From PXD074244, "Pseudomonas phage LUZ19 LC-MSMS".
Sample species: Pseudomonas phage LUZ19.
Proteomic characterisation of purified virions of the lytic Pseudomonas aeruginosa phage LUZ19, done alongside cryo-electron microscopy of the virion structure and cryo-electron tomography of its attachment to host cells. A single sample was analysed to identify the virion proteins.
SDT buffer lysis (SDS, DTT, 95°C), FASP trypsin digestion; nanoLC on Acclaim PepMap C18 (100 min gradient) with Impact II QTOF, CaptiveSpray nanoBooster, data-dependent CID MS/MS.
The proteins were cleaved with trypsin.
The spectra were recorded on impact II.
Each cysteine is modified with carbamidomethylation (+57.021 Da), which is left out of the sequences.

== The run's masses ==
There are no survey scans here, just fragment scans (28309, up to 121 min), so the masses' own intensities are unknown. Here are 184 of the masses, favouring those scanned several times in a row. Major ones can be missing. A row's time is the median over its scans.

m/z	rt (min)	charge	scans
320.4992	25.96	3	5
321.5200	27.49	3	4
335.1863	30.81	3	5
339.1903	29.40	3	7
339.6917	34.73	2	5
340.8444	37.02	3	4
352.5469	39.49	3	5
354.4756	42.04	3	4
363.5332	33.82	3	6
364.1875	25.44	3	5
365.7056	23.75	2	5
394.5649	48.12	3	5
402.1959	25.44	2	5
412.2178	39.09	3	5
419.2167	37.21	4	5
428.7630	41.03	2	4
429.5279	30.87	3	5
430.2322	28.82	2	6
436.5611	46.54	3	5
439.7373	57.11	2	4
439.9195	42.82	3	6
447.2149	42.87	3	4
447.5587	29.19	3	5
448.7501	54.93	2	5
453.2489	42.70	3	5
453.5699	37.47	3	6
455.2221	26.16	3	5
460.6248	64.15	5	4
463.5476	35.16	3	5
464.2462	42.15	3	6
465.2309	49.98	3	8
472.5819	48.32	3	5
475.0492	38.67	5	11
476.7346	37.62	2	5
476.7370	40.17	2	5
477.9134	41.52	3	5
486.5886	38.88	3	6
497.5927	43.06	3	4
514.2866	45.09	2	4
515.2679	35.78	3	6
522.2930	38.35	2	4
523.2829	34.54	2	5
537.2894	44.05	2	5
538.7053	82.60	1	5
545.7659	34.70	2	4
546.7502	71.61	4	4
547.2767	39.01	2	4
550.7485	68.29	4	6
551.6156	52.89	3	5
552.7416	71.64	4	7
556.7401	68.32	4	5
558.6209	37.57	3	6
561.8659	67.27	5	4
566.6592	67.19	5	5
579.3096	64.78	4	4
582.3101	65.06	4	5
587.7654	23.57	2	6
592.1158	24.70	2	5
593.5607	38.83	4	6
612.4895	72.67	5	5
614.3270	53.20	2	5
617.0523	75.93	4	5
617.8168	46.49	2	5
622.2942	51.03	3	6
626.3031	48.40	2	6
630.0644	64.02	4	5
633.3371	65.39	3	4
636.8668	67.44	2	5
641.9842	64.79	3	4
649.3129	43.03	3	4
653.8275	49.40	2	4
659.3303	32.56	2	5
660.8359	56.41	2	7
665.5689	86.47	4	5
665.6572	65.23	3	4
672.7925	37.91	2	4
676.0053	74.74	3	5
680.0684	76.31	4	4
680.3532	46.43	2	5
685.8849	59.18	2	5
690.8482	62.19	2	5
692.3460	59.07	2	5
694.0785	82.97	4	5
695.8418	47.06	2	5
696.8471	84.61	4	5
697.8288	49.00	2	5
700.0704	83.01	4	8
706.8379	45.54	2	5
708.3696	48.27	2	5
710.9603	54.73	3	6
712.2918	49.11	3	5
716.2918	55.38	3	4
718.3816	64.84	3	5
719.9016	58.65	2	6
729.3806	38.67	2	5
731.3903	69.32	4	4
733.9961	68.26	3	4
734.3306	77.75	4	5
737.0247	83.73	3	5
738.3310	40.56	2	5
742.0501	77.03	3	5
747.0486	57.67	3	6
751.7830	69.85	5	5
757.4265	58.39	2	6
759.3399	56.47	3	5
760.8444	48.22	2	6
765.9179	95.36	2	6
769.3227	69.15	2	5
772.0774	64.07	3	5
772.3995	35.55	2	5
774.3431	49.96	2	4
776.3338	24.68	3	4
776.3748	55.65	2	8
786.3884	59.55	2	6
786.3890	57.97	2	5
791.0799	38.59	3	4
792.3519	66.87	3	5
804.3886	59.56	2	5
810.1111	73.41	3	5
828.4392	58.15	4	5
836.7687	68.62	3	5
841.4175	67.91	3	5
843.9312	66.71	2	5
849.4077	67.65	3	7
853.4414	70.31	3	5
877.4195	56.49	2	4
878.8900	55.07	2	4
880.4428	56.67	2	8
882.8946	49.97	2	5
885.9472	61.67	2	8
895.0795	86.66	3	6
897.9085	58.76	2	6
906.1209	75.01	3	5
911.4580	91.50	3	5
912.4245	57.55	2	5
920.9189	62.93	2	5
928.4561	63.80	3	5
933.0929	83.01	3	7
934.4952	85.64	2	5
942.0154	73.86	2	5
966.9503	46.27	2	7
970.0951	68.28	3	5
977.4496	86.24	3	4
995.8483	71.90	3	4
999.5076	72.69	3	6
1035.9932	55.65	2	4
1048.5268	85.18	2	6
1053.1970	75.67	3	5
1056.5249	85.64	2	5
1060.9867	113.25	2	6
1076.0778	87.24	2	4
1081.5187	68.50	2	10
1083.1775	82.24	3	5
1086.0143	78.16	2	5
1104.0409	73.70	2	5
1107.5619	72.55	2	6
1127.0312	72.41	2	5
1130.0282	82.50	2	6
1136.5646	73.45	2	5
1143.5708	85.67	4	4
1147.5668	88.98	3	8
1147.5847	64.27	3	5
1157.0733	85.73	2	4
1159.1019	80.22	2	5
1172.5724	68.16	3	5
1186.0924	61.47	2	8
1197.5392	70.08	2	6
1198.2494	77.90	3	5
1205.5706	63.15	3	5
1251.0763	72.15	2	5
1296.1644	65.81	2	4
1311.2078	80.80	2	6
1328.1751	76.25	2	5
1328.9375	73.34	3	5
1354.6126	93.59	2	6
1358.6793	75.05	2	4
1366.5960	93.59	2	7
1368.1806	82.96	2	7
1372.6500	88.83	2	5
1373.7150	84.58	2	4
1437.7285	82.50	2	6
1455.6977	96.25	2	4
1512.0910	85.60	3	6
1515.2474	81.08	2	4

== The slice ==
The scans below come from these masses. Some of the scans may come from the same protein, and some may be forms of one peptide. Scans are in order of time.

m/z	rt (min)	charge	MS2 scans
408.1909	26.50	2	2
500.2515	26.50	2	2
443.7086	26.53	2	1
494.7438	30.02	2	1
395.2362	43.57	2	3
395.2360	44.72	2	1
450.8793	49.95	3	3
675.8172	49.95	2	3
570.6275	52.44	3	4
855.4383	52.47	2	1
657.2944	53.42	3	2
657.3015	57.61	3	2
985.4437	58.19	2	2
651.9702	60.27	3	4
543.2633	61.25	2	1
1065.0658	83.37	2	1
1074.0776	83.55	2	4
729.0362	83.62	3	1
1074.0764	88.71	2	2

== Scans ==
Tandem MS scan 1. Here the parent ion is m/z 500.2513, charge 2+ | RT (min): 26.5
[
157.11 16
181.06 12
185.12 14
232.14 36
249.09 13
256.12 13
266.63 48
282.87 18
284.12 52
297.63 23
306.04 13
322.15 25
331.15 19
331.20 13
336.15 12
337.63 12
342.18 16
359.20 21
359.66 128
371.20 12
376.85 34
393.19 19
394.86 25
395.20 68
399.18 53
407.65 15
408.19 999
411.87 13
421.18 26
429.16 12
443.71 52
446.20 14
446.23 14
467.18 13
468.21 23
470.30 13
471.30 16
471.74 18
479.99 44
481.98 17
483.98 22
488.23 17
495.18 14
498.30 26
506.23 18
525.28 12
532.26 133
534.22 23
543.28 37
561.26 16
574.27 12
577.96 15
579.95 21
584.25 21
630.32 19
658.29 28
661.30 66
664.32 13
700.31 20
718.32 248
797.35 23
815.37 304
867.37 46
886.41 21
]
Peak labels:
232.14 → y2 +GR
395.20 → y3 +Y
532.26 → y4 +H
266.63 → y4 2+
661.30 → y5 +E
331.15 → y5 2+
718.32 → y6 +G
359.66 → y6 2+
815.37 → y7 +P
408.19 → y7 2+
886.41 → y8 +A
443.71 → y8 2+
700.31 → y6-H2O
399.18 → y7-H2O 2+
584.25 → internal PGEHY
Interpretation: LAPGEHYGR (very high, 99%)

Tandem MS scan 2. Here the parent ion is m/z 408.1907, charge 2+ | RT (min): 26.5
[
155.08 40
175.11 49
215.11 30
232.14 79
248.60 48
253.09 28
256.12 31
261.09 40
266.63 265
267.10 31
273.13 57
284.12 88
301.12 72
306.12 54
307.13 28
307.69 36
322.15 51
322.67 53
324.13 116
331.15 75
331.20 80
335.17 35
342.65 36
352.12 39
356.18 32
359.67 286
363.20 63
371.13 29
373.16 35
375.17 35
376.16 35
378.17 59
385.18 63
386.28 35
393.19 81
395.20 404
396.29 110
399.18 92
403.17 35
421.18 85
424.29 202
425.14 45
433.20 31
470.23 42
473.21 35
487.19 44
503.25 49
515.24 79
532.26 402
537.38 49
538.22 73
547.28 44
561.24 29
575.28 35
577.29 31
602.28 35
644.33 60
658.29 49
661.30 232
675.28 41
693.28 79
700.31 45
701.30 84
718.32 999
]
Against scan 1, this peptide measures about 184.12 Da lighter. Shared peaks include scan 1's y2, y3, y4, y4 2+, y5, y5 2+, y6 and y6 2+.
Peak labels:
175.11 → y1 +R
232.14 → y2 +G
395.20 → y3 +Y
532.26 → y4 +H
266.63 → y4 2+
661.30 → y5 +E
331.15 → y5 2+
718.32 → y6 +G
359.67 → y6 2+
155.08 → b2 +PG
284.12 → b3 +E
421.18 → b4 +H
215.11 → y2-NH3
378.17 → y3-NH3
515.24 → y4-NH3
322.15 → y5-H2O 2+
700.31 → y6-H2O
701.30 → y6-NH3
403.17 → b4-H2O
256.12 → a3
393.19 → a4
399.18 → parent-H2O 2+
273.13 → internal HY-CO
301.12 → internal HY
306.12 → internal GEH-H2O
324.13 → internal GEH
487.19 → internal GEHY
Interpretation: PGEHYGR (very high, 98%)

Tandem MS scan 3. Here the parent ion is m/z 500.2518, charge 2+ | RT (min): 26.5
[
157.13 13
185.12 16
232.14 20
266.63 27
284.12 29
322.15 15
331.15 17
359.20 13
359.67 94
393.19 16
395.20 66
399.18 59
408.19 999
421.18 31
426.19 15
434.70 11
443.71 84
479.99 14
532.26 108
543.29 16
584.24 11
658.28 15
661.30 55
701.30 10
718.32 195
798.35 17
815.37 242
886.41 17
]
The same precursor as scan 1 and at about the same time. Shared peaks include that scan's y5, y5 2+, y6, y6 2+, y7, y7 2+, y8 and y8 2+.
Peak labels:
232.14 → y2 +GR
395.20 → y3 +Y
532.26 → y4 +H
266.63 → y4 2+
661.30 → y5 +E
331.15 → y5 2+
718.32 → y6 +G
359.67 → y6 2+
815.37 → y7 +P
408.19 → y7 2+
886.41 → y8 +A
443.71 → y8 2+
322.15 → y5-H2O 2+
701.30 → y6-NH3
798.35 → y7-NH3
399.18 → y7-H2O 2+
434.70 → y8-H2O 2+
284.12 → internal PGE
421.18 → internal PGEH
584.24 → internal PGEHY
Interpretation: LAPGEHYGR (very high, 99%)

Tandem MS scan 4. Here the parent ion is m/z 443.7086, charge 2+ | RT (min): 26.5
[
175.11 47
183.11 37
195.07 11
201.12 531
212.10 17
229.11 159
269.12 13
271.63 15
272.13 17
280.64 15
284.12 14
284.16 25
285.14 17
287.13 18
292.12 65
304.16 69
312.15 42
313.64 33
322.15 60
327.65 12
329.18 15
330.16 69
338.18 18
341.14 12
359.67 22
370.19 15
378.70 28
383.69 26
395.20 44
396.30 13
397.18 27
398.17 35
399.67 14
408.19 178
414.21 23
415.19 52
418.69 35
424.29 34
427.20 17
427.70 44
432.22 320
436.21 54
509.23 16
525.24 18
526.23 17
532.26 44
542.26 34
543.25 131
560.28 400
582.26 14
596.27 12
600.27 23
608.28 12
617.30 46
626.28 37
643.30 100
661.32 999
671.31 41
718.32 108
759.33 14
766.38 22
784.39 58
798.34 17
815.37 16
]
Against scan 2, this peptide measures about 71.04 Da heavier. Recurring here: that scan's y1, y3, y4, y6 and y6 2+.
Peak labels:
175.11 → y1 +R
395.20 → y3 +YG
532.26 → y4 +H
718.32 → y6 +GE
359.67 → y6 2+
815.37 → y7 +P
408.19 → y7 2+
643.30 → y5-H2O
322.15 → y5-H2O 2+
798.34 → y7-NH3
399.67 → y7-NH3 2+
Interpretation: APGEHYGR (low, 60%)

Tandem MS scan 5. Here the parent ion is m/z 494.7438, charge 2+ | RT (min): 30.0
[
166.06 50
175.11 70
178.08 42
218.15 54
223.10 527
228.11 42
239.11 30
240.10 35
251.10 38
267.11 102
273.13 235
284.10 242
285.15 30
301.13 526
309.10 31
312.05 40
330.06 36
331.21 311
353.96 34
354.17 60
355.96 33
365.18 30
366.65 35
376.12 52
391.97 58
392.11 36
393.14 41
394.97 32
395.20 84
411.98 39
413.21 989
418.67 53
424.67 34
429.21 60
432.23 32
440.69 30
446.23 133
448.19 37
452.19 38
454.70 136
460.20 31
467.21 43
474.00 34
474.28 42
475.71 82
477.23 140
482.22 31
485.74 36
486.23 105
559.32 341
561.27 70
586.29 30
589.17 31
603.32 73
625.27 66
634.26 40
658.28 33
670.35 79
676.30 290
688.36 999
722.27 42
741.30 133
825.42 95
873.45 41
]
Peak labels:
175.11 → y1 +R
331.21 → y3 +GV
446.23 → y4 +D
559.32 → y5 +I
688.36 → y6 +E
825.42 → y7 +H
413.21 → y7 2+
301.13 → b2 +YH
658.28 → b5 +EID
429.21 → y4-NH3
670.35 → y6-H2O
273.13 → a2
485.74 → parent-H2O 2+
486.23 → parent-NH3 2+
239.11 → internal HE-CO
267.11 → internal HE
Interpretation: YHEIDGVR (very high, 99%)

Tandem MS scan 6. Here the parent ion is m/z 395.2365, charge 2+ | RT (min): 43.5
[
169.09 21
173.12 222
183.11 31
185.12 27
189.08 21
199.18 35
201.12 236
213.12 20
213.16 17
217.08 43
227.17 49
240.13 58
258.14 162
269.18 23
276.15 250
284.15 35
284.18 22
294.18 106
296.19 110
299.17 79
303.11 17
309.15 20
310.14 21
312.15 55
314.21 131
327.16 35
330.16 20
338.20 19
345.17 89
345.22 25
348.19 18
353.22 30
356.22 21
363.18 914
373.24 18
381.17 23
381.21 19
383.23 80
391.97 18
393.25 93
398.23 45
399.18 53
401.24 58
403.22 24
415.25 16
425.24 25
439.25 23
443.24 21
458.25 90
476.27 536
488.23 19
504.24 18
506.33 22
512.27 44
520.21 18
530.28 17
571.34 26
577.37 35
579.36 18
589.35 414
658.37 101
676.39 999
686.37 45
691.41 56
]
Peak labels:
276.15 → y2 +EK
363.18 → y3 +S
476.27 → y4 +L
589.35 → y5 +L
676.39 → y6 +S
201.12 → b2 +LS
314.21 → b3 +L
258.14 → y2-H2O
345.17 → y3-H2O
458.25 → y4-H2O
571.34 → y5-H2O
658.37 → y6-H2O
183.11 → b2-H2O
296.19 → b3-H2O
173.12 → a2
189.08 → internal SE-CO
217.08 → internal SE
312.15 → internal LSE-H2O
330.16 → internal LSE
401.24 → internal SLLS
443.24 → internal LLSE
Interpretation: LSLLSEK (very high, 99%)

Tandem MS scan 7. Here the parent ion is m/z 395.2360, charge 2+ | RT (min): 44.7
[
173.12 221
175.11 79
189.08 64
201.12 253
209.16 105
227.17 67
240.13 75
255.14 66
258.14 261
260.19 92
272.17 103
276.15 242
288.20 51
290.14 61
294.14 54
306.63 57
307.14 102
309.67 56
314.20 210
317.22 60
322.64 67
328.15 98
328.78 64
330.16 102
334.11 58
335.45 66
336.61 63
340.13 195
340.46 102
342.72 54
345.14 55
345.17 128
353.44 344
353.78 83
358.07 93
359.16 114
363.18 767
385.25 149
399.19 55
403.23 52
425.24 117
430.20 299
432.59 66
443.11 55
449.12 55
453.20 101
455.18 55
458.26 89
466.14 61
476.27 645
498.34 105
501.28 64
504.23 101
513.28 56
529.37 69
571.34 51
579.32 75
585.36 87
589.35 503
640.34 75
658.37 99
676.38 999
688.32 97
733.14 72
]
The same precursor as scan 6. Shared peaks include that scan's b2, b3, y2, y3, y4, y5 and y6.
Peak labels:
276.15 → y2 +EK
363.18 → y3 +S
476.27 → y4 +L
589.35 → y5 +L
676.38 → y6 +S
201.12 → b2 +LS
314.20 → b3 +L
258.14 → y2-H2O
345.17 → y3-H2O
458.26 → y4-H2O
571.34 → y5-H2O
658.37 → y6-H2O
173.12 → a2
330.16 → internal LSE
Interpretation: LSLLSEK (very high, 99%)

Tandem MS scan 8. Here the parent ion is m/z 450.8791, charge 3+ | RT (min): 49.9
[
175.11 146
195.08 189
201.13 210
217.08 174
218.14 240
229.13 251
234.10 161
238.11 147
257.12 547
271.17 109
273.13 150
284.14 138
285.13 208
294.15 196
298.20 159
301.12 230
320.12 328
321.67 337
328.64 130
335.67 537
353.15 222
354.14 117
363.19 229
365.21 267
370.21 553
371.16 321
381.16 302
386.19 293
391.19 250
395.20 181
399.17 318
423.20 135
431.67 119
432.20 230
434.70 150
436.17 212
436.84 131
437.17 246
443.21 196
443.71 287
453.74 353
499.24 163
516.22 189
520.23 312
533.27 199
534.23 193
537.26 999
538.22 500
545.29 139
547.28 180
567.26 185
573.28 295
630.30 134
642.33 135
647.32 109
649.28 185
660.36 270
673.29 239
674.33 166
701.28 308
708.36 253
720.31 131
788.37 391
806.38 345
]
Peak labels:
218.14 → y2 +AK
365.21 → y3 +F
537.26 → y5 +GD
195.08 → b2 +GH
294.15 → b3 +V
423.20 → b4 +E
538.22 → b5 +D
701.28 → b6 +Y
520.23 → y5-NH3
673.29 → a6
Interpretation: GHVEDYIGDFAK (very high, 99%)

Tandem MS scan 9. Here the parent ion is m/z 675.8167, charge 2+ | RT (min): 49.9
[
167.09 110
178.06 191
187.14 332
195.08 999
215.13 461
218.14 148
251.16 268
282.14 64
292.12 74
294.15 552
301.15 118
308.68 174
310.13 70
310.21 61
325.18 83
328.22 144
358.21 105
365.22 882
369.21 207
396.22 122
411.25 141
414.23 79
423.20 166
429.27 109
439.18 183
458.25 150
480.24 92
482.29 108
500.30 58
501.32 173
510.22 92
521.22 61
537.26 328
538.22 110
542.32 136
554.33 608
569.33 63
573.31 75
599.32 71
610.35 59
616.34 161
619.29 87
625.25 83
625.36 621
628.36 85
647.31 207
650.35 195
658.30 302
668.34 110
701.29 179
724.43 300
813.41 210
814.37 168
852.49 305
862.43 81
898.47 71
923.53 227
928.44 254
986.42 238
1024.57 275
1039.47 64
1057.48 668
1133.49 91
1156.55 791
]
Same neutral mass as scan 8, in a different charge state and at about the same time. Recurring here: that scan's b3, b4, b5, b6, y3 and y5.
Peak labels:
365.22 → y3 +FAK
480.24 → y4 +D
537.26 → y5 +G
650.35 → y6 +I
813.41 → y7 +Y
928.44 → y8 +D
1057.48 → y9 +E
1156.55 → y10 +V
647.31 → y11 2+ +H
294.15 → b3 +GHV
423.20 → b4 +E
538.22 → b5 +D
701.29 → b6 +Y
814.37 → b7 +I
986.42 → b9 +GD
1133.49 → b10 +F
1039.47 → y9-H2O
521.22 → internal EDYI
Interpretation: GHVEDYIGDFAK (very high, 99%)

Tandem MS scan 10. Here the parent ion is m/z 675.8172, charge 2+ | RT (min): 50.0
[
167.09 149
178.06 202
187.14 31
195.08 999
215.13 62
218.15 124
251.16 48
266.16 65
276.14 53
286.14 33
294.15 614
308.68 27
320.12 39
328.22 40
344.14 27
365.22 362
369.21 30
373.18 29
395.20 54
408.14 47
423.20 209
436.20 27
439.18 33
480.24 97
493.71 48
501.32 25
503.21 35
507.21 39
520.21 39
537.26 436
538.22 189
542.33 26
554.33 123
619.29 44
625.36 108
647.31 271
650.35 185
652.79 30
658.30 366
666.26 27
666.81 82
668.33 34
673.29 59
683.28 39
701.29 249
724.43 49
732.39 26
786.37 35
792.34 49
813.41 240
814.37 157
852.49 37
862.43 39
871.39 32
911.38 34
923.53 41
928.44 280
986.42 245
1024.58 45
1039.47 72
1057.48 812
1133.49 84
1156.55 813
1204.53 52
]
Same precursor as scan 9 and at about the same time. Shared peaks include scan 9's y4, y5, y6, y7, y8, y9, y10 and y11 2+.
Peak labels:
365.22 → y3 +FAK
480.24 → y4 +D
537.26 → y5 +G
650.35 → y6 +I
813.41 → y7 +Y
928.44 → y8 +D
1057.48 → y9 +E
1156.55 → y10 +V
647.31 → y11 2+ +H
294.15 → b3 +GHV
423.20 → b4 +E
538.22 → b5 +D
701.29 → b6 +Y
814.37 → b7 +I
871.39 → b8 +G
436.20 → b8 2+
986.42 → b9 +D
493.71 → b9 2+
1133.49 → b10 +F
1204.53 → b11 +A
1039.47 → y9-H2O
276.14 → b3-H2O
520.21 → b5-H2O
683.28 → b6-H2O
395.20 → a4
673.29 → a6
666.81 → parent-H2O 2+
320.12 → internal GDF
344.14 → internal VED
408.14 → internal EDY
507.21 → internal VEDY
Interpretation: GHVEDYIGDFAK (very high, 99%)

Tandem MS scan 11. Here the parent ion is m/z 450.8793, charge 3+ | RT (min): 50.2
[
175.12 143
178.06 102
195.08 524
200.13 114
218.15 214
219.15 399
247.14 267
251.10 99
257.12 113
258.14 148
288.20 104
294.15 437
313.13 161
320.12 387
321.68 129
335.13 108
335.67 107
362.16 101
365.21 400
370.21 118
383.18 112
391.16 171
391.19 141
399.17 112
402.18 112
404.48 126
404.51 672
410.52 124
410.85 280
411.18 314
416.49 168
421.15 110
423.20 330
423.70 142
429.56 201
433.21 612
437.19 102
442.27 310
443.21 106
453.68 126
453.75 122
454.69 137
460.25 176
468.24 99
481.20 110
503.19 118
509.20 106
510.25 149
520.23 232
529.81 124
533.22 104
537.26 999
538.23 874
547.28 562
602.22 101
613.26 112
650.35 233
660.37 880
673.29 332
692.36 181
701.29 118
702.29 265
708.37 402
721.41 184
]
Same precursor as scan 8 and at about the same time. Recurring here: scan 8's b2, b3, b4, b5, b6, y2, y3 and y5.
Peak labels:
218.15 → y2 +AK
365.21 → y3 +F
537.26 → y5 +GD
650.35 → y6 +I
195.08 → b2 +GH
294.15 → b3 +V
423.20 → b4 +E
538.23 → b5 +D
701.29 → b6 +Y
520.23 → y5-NH3
673.29 → a6
320.12 → internal GDF
391.16 → internal GDFA
481.20 → internal HVED
Interpretation: GHVEDYIGDFAK (very high, 99%)

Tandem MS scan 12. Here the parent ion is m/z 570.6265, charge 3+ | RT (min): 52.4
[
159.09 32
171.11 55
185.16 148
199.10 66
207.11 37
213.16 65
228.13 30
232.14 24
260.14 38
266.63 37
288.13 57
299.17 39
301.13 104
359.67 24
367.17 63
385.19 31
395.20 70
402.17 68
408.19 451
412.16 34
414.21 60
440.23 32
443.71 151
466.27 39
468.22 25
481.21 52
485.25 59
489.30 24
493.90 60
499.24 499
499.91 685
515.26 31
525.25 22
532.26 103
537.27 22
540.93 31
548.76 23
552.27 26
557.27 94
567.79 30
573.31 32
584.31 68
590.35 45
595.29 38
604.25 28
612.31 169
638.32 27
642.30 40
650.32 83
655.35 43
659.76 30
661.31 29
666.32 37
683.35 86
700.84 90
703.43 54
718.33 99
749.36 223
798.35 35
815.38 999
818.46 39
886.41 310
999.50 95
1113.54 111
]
Compared with scan 3, this peptide measures about 710.37 Da heavier. Shared peaks include that scan's y4 2+, y5, y6, y6 2+, y7, y7 2+, y8 and y8 2+.
Peak labels:
395.20 → y3 +YGR
532.26 → y4 +H
266.63 → y4 2+
661.31 → y5 +E
718.33 → y6 +G
359.67 → y6 2+
815.38 → y7 +P
408.19 → y7 2+
886.41 → y8 +A
443.71 → y8 2+
999.50 → y9 +L
1113.54 → y10 +N
557.27 → y10 2+
650.32 → y11 2+ +W
700.84 → y12 2+ +T
749.36 → y13 2+ +P
499.91 → y13 3+
798.35 → y7-NH3
548.76 → y10-NH3 2+
228.13 → internal NL
301.13 → internal WN
367.17 → internal PTW-H2O
385.19 → internal PTW
402.17 → internal TWN
414.21 → internal WNL
485.25 → internal WNLA
515.26 → internal TWNL
612.31 → internal PTWNL
683.35 → internal PTWNLA
Interpretation: IVPTWNLAPGEHYGR (very high, 99%)

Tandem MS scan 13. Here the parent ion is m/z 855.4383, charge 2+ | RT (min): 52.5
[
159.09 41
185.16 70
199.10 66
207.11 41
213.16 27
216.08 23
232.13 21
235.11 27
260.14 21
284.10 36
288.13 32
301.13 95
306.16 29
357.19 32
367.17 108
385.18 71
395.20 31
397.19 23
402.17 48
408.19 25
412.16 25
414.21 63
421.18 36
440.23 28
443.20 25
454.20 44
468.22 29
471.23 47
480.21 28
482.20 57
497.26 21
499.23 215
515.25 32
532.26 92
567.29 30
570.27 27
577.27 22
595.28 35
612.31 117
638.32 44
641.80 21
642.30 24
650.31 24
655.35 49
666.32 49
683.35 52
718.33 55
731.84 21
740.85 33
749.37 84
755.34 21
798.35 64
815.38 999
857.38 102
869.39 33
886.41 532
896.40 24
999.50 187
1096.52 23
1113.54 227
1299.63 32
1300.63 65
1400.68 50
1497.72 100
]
The same neutral mass as scan 12, in a different charge state and at about the same time. The peaks in common include that scan's y6, y7, y7 2+, y8, y9, y10, y11 2+ and y13 2+.
Peak labels:
395.20 → y3 +YGR
532.26 → y4 +H
718.33 → y6 +GE
815.38 → y7 +P
408.19 → y7 2+
886.41 → y8 +A
999.50 → y9 +L
1113.54 → y10 +N
1299.63 → y11 +W
650.31 → y11 2+
1400.68 → y12 +T
1497.72 → y13 +P
749.37 → y13 2+
213.16 → b2 +IV
798.35 → y7-NH3
869.39 → y8-NH3
1096.52 → y10-NH3
641.80 → y11-NH3 2+
740.85 → y13-NH3 2+
402.17 → internal TWN
499.23 → internal PTWN
612.31 → internal PTWNL
683.35 → internal PTWNLA
642.30 → y11-NH3 2+ isotope
Interpretation: IVPTWNLAPGEHYGR (very high, 99%)

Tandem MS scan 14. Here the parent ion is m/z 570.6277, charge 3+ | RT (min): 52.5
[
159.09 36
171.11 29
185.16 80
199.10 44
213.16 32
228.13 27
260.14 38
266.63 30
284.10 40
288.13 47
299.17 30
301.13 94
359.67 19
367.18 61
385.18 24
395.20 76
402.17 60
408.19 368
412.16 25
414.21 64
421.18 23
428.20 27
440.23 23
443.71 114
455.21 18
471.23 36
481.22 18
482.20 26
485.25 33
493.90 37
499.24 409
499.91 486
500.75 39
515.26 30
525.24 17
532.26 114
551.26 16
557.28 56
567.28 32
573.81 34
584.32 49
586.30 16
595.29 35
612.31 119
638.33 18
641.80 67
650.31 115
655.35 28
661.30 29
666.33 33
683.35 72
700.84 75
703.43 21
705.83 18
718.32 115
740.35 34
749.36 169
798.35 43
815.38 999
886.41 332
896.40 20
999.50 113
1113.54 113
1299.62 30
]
Same neutral mass as scan 13, in a different charge state and at about the same time. Shared peaks include scan 13's y7, y7 2+, y8, y9, y10, y11, y11 2+ and y13 2+.
Peak labels:
395.20 → y3 +YGR
532.26 → y4 +H
266.63 → y4 2+
661.30 → y5 +E
718.32 → y6 +G
359.67 → y6 2+
815.38 → y7 +P
408.19 → y7 2+
886.41 → y8 +A
443.71 → y8 2+
999.50 → y9 +L
1113.54 → y10 +N
557.28 → y10 2+
1299.62 → y11 +W
650.31 → y11 2+
700.84 → y12 2+ +T
749.36 → y13 2+ +P
499.91 → y13 3+
213.16 → b2 +IV
798.35 → y7-NH3
641.80 → y11-NH3 2+
740.35 → y13-H2O 2+
288.13 → internal TW
299.17 → internal NLA
301.13 → internal WN
367.18 → internal PTW-H2O
385.18 → internal PTW
402.17 → internal TWN
414.21 → internal WNL
421.18 → internal PGEH
485.25 → internal WNLA
515.26 → internal TWNL
612.31 → internal PTWNL
683.35 → internal PTWNLA
Interpretation: IVPTWNLAPGEHYGR (very high, 99%)

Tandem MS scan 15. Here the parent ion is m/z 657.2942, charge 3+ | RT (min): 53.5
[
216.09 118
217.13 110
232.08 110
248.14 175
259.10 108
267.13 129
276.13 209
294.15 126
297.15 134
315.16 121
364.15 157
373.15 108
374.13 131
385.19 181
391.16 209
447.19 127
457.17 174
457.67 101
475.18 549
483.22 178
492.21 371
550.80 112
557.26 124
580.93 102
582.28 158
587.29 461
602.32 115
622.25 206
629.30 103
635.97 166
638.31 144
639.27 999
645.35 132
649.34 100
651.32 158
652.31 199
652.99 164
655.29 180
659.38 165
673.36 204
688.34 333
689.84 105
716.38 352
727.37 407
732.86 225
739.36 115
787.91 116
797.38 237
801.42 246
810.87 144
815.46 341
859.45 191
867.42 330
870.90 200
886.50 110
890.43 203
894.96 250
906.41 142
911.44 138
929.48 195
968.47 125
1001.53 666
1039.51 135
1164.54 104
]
Peak labels:
651.32 → y11 2+
732.86 → y12 2+ +Y
797.38 → y13 2+ +E
870.90 → y14 2+ +M[+15.9949]
580.93 → y14 3+
906.41 → y15 2+ +A
635.97 → parent-CH4SO 3+
Interpretation: GTAM[+15.9949]EYAELYHEIDGVR (high, 90%)

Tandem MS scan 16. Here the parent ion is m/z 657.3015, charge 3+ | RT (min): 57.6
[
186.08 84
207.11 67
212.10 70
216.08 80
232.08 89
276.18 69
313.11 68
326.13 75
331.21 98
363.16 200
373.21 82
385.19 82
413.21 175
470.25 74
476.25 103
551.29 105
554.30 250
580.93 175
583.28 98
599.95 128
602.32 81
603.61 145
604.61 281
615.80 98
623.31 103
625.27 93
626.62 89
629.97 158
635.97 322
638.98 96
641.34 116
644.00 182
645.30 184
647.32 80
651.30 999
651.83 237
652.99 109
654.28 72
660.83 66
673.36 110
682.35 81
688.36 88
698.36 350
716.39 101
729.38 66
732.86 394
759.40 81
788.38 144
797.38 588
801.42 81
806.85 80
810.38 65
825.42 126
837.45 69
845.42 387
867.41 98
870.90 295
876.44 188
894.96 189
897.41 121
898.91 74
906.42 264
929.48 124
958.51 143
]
The same precursor as scan 15, but 4 min later. The peaks in common include that scan's y12 2+, y13 2+, y14 2+, y14 3+ and y15 2+.
Peak labels:
331.21 → y3 +GVR
688.36 → y6 +EID
825.42 → y7 +H
413.21 → y7 2+
551.29 → y9 2+ +LY
615.80 → y10 2+ +E
732.86 → y12 2+ +YA
797.38 → y13 2+ +E
870.90 → y14 2+ +M[+15.9949]
580.93 → y14 3+
906.42 → y15 2+ +A
604.61 → y15 3+
788.38 → y13-H2O 2+
897.41 → y15-H2O 2+
635.97 → parent-CH4SO 3+
651.30 → parent-H2O 3+
Interpretation: GTAM[+15.9949]EYAELYHEIDGVR (very high, 99%)

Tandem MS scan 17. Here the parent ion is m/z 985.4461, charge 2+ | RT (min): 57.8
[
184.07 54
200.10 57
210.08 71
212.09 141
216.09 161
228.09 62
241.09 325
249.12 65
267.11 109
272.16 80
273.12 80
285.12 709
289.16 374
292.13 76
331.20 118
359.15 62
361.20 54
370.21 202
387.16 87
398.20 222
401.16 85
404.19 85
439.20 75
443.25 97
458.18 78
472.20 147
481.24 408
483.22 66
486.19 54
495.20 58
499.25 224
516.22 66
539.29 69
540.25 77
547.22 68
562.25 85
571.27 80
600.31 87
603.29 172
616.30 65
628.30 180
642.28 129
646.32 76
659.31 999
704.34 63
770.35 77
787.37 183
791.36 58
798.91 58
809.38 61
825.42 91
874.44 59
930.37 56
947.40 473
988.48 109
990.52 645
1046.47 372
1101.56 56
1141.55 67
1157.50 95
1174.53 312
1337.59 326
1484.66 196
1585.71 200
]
Peak labels:
331.20 → y3 +GVR
825.42 → y7
988.48 → y8 +Y
1101.56 → y9 +L
Interpretation: GTAM[+15.9949]EYAELYHEIDGVR (high, 90%)

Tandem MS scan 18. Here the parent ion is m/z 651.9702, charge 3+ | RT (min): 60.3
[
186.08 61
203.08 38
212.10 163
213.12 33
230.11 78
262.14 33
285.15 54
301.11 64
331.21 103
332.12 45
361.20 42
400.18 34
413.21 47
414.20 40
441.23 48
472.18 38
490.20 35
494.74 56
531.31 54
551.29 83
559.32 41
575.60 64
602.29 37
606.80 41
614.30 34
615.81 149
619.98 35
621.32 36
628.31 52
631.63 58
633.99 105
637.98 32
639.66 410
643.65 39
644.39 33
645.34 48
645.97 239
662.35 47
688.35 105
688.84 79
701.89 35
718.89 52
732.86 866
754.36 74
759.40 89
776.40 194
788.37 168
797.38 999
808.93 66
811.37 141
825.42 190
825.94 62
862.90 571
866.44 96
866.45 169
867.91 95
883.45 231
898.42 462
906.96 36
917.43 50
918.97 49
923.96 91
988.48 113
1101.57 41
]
Relative to scan 15, the neutral mass is about 15.97 Da lighter. Recurring here: scan 15's y12 2+ and y13 2+. Shifted by that mass, divided by the ion's charge: scan 15's y14 2+ to 862.90, y14 3+ to 575.60, y15 2+ to 898.42.
Peak labels:
331.21 → y3 +GVR
559.32 → y5 +ID
825.42 → y7 +HE
413.21 → y7 2+
988.48 → y8 +Y
494.74 → y8 2+
1101.57 → y9 +L
551.29 → y9 2+
615.81 → y10 2+ +E
732.86 → y12 2+ +YA
797.38 → y13 2+ +E
862.90 → y14 2+ +M
575.60 → y14 3+
898.42 → y15 2+ +A
230.11 → b3 +GTA
490.20 → b5 +ME
606.80 → y10-H2O 2+
788.37 → y13-H2O 2+
472.18 → b5-H2O
645.97 → parent-H2O 3+
332.12 → internal AME
Interpretation: GTAMEYAELYHEIDGVR (very high, 99%)

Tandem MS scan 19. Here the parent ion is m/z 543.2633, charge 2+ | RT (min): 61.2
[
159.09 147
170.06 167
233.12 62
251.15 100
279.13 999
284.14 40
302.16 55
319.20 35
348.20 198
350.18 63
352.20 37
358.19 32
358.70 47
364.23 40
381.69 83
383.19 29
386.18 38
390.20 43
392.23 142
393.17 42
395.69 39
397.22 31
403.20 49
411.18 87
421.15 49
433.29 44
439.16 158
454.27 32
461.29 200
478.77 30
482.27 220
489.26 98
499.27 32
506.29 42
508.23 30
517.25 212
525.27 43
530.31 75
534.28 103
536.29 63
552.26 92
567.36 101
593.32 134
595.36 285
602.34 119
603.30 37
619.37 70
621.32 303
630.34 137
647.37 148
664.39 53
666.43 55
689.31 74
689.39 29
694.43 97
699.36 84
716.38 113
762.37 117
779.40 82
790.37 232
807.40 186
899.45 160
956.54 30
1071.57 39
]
Peak labels:
279.13 → y2 +PY
439.16 → y3 +C
689.31 → y5 +HL
899.45 → y7 +PI
284.14 → b2 +WP
397.22 → b3 +I
534.28 → b4 +H
647.37 → b5 +L
807.40 → b6 +C
421.15 → y3-H2O
506.29 → a4
619.37 → a5
779.40 → a6
348.20 → internal PIH
364.23 → internal IHL
411.18 → internal HLC
461.29 → internal PIHL
508.23 → internal HLCP
621.32 → internal PIHLC
Interpretation: WPIHLCPY (very high, 99%)

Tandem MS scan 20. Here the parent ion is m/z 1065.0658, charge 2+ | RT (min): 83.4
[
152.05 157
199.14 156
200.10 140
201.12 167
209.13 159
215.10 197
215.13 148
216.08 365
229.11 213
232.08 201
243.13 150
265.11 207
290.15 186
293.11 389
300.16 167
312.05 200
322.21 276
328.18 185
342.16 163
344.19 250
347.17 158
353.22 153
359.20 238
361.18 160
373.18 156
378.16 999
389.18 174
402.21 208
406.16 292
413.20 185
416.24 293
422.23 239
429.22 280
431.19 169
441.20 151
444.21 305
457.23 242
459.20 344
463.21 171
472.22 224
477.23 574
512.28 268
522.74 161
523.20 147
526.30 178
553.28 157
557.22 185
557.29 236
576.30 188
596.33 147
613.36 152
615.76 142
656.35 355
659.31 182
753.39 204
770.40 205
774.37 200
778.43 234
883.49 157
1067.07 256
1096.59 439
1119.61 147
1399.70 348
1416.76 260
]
Peak labels: nothing assigned
Interpretation: no reliable match

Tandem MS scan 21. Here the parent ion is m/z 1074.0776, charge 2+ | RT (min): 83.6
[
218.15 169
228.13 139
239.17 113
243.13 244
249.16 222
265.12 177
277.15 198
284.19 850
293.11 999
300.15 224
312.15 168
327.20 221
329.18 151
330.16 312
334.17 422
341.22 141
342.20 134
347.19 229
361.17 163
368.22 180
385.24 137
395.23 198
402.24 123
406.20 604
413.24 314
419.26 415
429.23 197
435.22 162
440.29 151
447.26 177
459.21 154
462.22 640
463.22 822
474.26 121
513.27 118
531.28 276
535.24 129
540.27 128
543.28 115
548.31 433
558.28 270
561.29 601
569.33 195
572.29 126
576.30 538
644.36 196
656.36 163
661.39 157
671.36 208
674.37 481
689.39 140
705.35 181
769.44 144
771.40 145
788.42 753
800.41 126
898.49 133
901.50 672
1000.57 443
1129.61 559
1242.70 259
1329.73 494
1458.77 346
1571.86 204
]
Peak labels:
218.15 → y2 +AK
347.19 → y3 +E
462.22 → y4 +D
561.29 → y5 +V
674.37 → y6 +L
788.42 → y7 +N
901.50 → y8 +L
1000.57 → y9 +V
1129.61 → y10 +E
1242.70 → y11 +L
1329.73 → y12 +S
1458.77 → y13 +E
1571.86 → y14 +L
284.19 → b3 +LGL
447.26 → b4 +Y
576.30 → b5 +E
689.39 → b6 +L
329.18 → y3-H2O
330.16 → y3-NH3
543.28 → y5-H2O
656.36 → y6-H2O
771.40 → y7-NH3
558.28 → b5-H2O
800.41 → b7-H2O
419.26 → a4
548.31 → a5
661.39 → a6
265.12 → internal YE-CO
277.15 → internal LY
293.11 → internal YE
327.20 → internal VLN
334.17 → internal GLY
341.22 → internal LNL
342.20 → internal LEV
406.20 → internal LYE
429.23 → internal SLEV
440.29 → internal VLNL
459.21 → internal ELES
463.22 → internal GLYE
535.24 → internal YELE
Interpretation: LGLYELESLEVLNLVDEAK (very high, 99%)

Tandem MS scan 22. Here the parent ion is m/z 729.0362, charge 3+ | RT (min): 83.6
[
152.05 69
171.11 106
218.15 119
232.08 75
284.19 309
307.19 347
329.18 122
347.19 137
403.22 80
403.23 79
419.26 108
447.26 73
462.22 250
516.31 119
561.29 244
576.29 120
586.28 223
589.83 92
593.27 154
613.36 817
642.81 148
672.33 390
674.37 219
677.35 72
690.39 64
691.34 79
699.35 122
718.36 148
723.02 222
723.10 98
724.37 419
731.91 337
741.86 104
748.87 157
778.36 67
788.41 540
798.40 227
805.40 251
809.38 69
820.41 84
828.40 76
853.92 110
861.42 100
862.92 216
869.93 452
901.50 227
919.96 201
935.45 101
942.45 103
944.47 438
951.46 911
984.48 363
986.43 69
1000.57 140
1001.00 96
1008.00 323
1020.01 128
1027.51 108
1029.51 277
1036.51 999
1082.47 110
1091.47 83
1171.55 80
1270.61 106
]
Relative to scan 21, this peptide measures about 37.95 Da heavier. Shared peaks include scan 21's b5, y3, y4, y5, y6, y7, y8 and y9.
Peak labels:
347.19 → y3 +EAK
462.22 → y4 +D
561.29 → y5 +V
674.37 → y6 +L
788.41 → y7 +N
901.50 → y8 +L
1000.57 → y9 +V
748.87 → y13 2+
805.40 → y14 2+ +L
869.93 → y15 2+ +E
951.46 → y16 2+ +Y
1008.00 → y17 2+ +L
672.33 → y17 3+
1036.51 → y18 2+ +G
691.34 → y18 3+
171.11 → b2 +LG
284.19 → b3 +L
447.26 → b4 +Y
576.29 → b5 +E
329.18 → y3-H2O
861.42 → y15-NH3 2+
942.45 → y16-H2O 2+
1027.51 → y18-H2O 2+
419.26 → a4
Interpretation: LGLYELESLEVLNLVDEAK, carrying a potassium ion in place of a proton (+37.956 Da) at an undetermined site (high, 90%)

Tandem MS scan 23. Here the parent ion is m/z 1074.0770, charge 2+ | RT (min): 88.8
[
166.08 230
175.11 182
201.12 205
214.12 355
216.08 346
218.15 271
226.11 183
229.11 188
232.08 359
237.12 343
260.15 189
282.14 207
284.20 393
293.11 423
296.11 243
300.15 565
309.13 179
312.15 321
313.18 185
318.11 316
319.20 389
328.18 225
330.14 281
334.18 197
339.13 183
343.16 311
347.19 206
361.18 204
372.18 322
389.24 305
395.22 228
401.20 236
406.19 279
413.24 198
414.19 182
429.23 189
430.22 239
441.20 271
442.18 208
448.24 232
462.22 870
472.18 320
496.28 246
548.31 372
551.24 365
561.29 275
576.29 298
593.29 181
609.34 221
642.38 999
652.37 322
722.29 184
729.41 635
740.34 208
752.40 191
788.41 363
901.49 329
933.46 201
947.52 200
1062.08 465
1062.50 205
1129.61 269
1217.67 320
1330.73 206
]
Same precursor as scan 21, but 5 min later. Recurring here: that scan's b5, y2, y3, y4, y5, y7, y8 and y10.
Peak labels:
218.15 → y2 +AK
347.19 → y3 +E
462.22 → y4 +D
561.29 → y5 +V
788.41 → y7 +NL
901.49 → y8 +L
1129.61 → y10 +EV
284.20 → b3 +LGL
576.29 → b5 +YE
201.12 → y2-NH3
548.31 → a5
Interpretation: LGLYELESLEVLNLVDEAK (very high, 99%)

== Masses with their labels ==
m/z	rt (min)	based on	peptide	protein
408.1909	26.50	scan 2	PGEHYGR	gp30
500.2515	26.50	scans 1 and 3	LAPGEHYGR	gp30
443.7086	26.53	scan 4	APGEHYGR (uncertain)	gp30, if the peptide is right
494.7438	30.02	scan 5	YHEIDGVR	gp30
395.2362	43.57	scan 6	LSLLSEK	gp30
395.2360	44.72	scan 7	LSLLSEK	gp30
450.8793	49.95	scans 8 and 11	GHVEDYIGDFAK	gp30
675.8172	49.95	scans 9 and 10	GHVEDYIGDFAK	gp30
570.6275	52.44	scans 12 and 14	IVPTWNLAPGEHYGR	gp30
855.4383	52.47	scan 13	IVPTWNLAPGEHYGR	gp30
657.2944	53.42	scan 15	GTAM[+15.9949]EYAELYHEIDGVR	gp30
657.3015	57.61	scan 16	GTAM[+15.9949]EYAELYHEIDGVR	gp30
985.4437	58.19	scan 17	GTAM[+15.9949]EYAELYHEIDGVR	gp30
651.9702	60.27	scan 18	GTAMEYAELYHEIDGVR	gp30
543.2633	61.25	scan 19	WPIHLCPY	gp30
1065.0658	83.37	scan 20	unknown	-
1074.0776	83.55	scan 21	LGLYELESLEVLNLVDEAK	gp30
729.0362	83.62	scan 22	LGLYELESLEVLNLVDEAK, carrying a potassium ion in place of a proton (+37.956 Da) at an undetermined site	gp30
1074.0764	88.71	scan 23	LGLYELESLEVLNLVDEAK	gp30

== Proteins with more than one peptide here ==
- Scans 1, 2, 3, 5, 6, 7, 8, 9, 10, 11, 12, 13, 14, 15, 16, 17, 18, 19, 21, 22 and 23: 9 peptides of Head-tail connector protein (gp30, A9J7B4). These scans cover residues 209-225 and 232-292 of its 510 residues. Scan 4 may belong here too.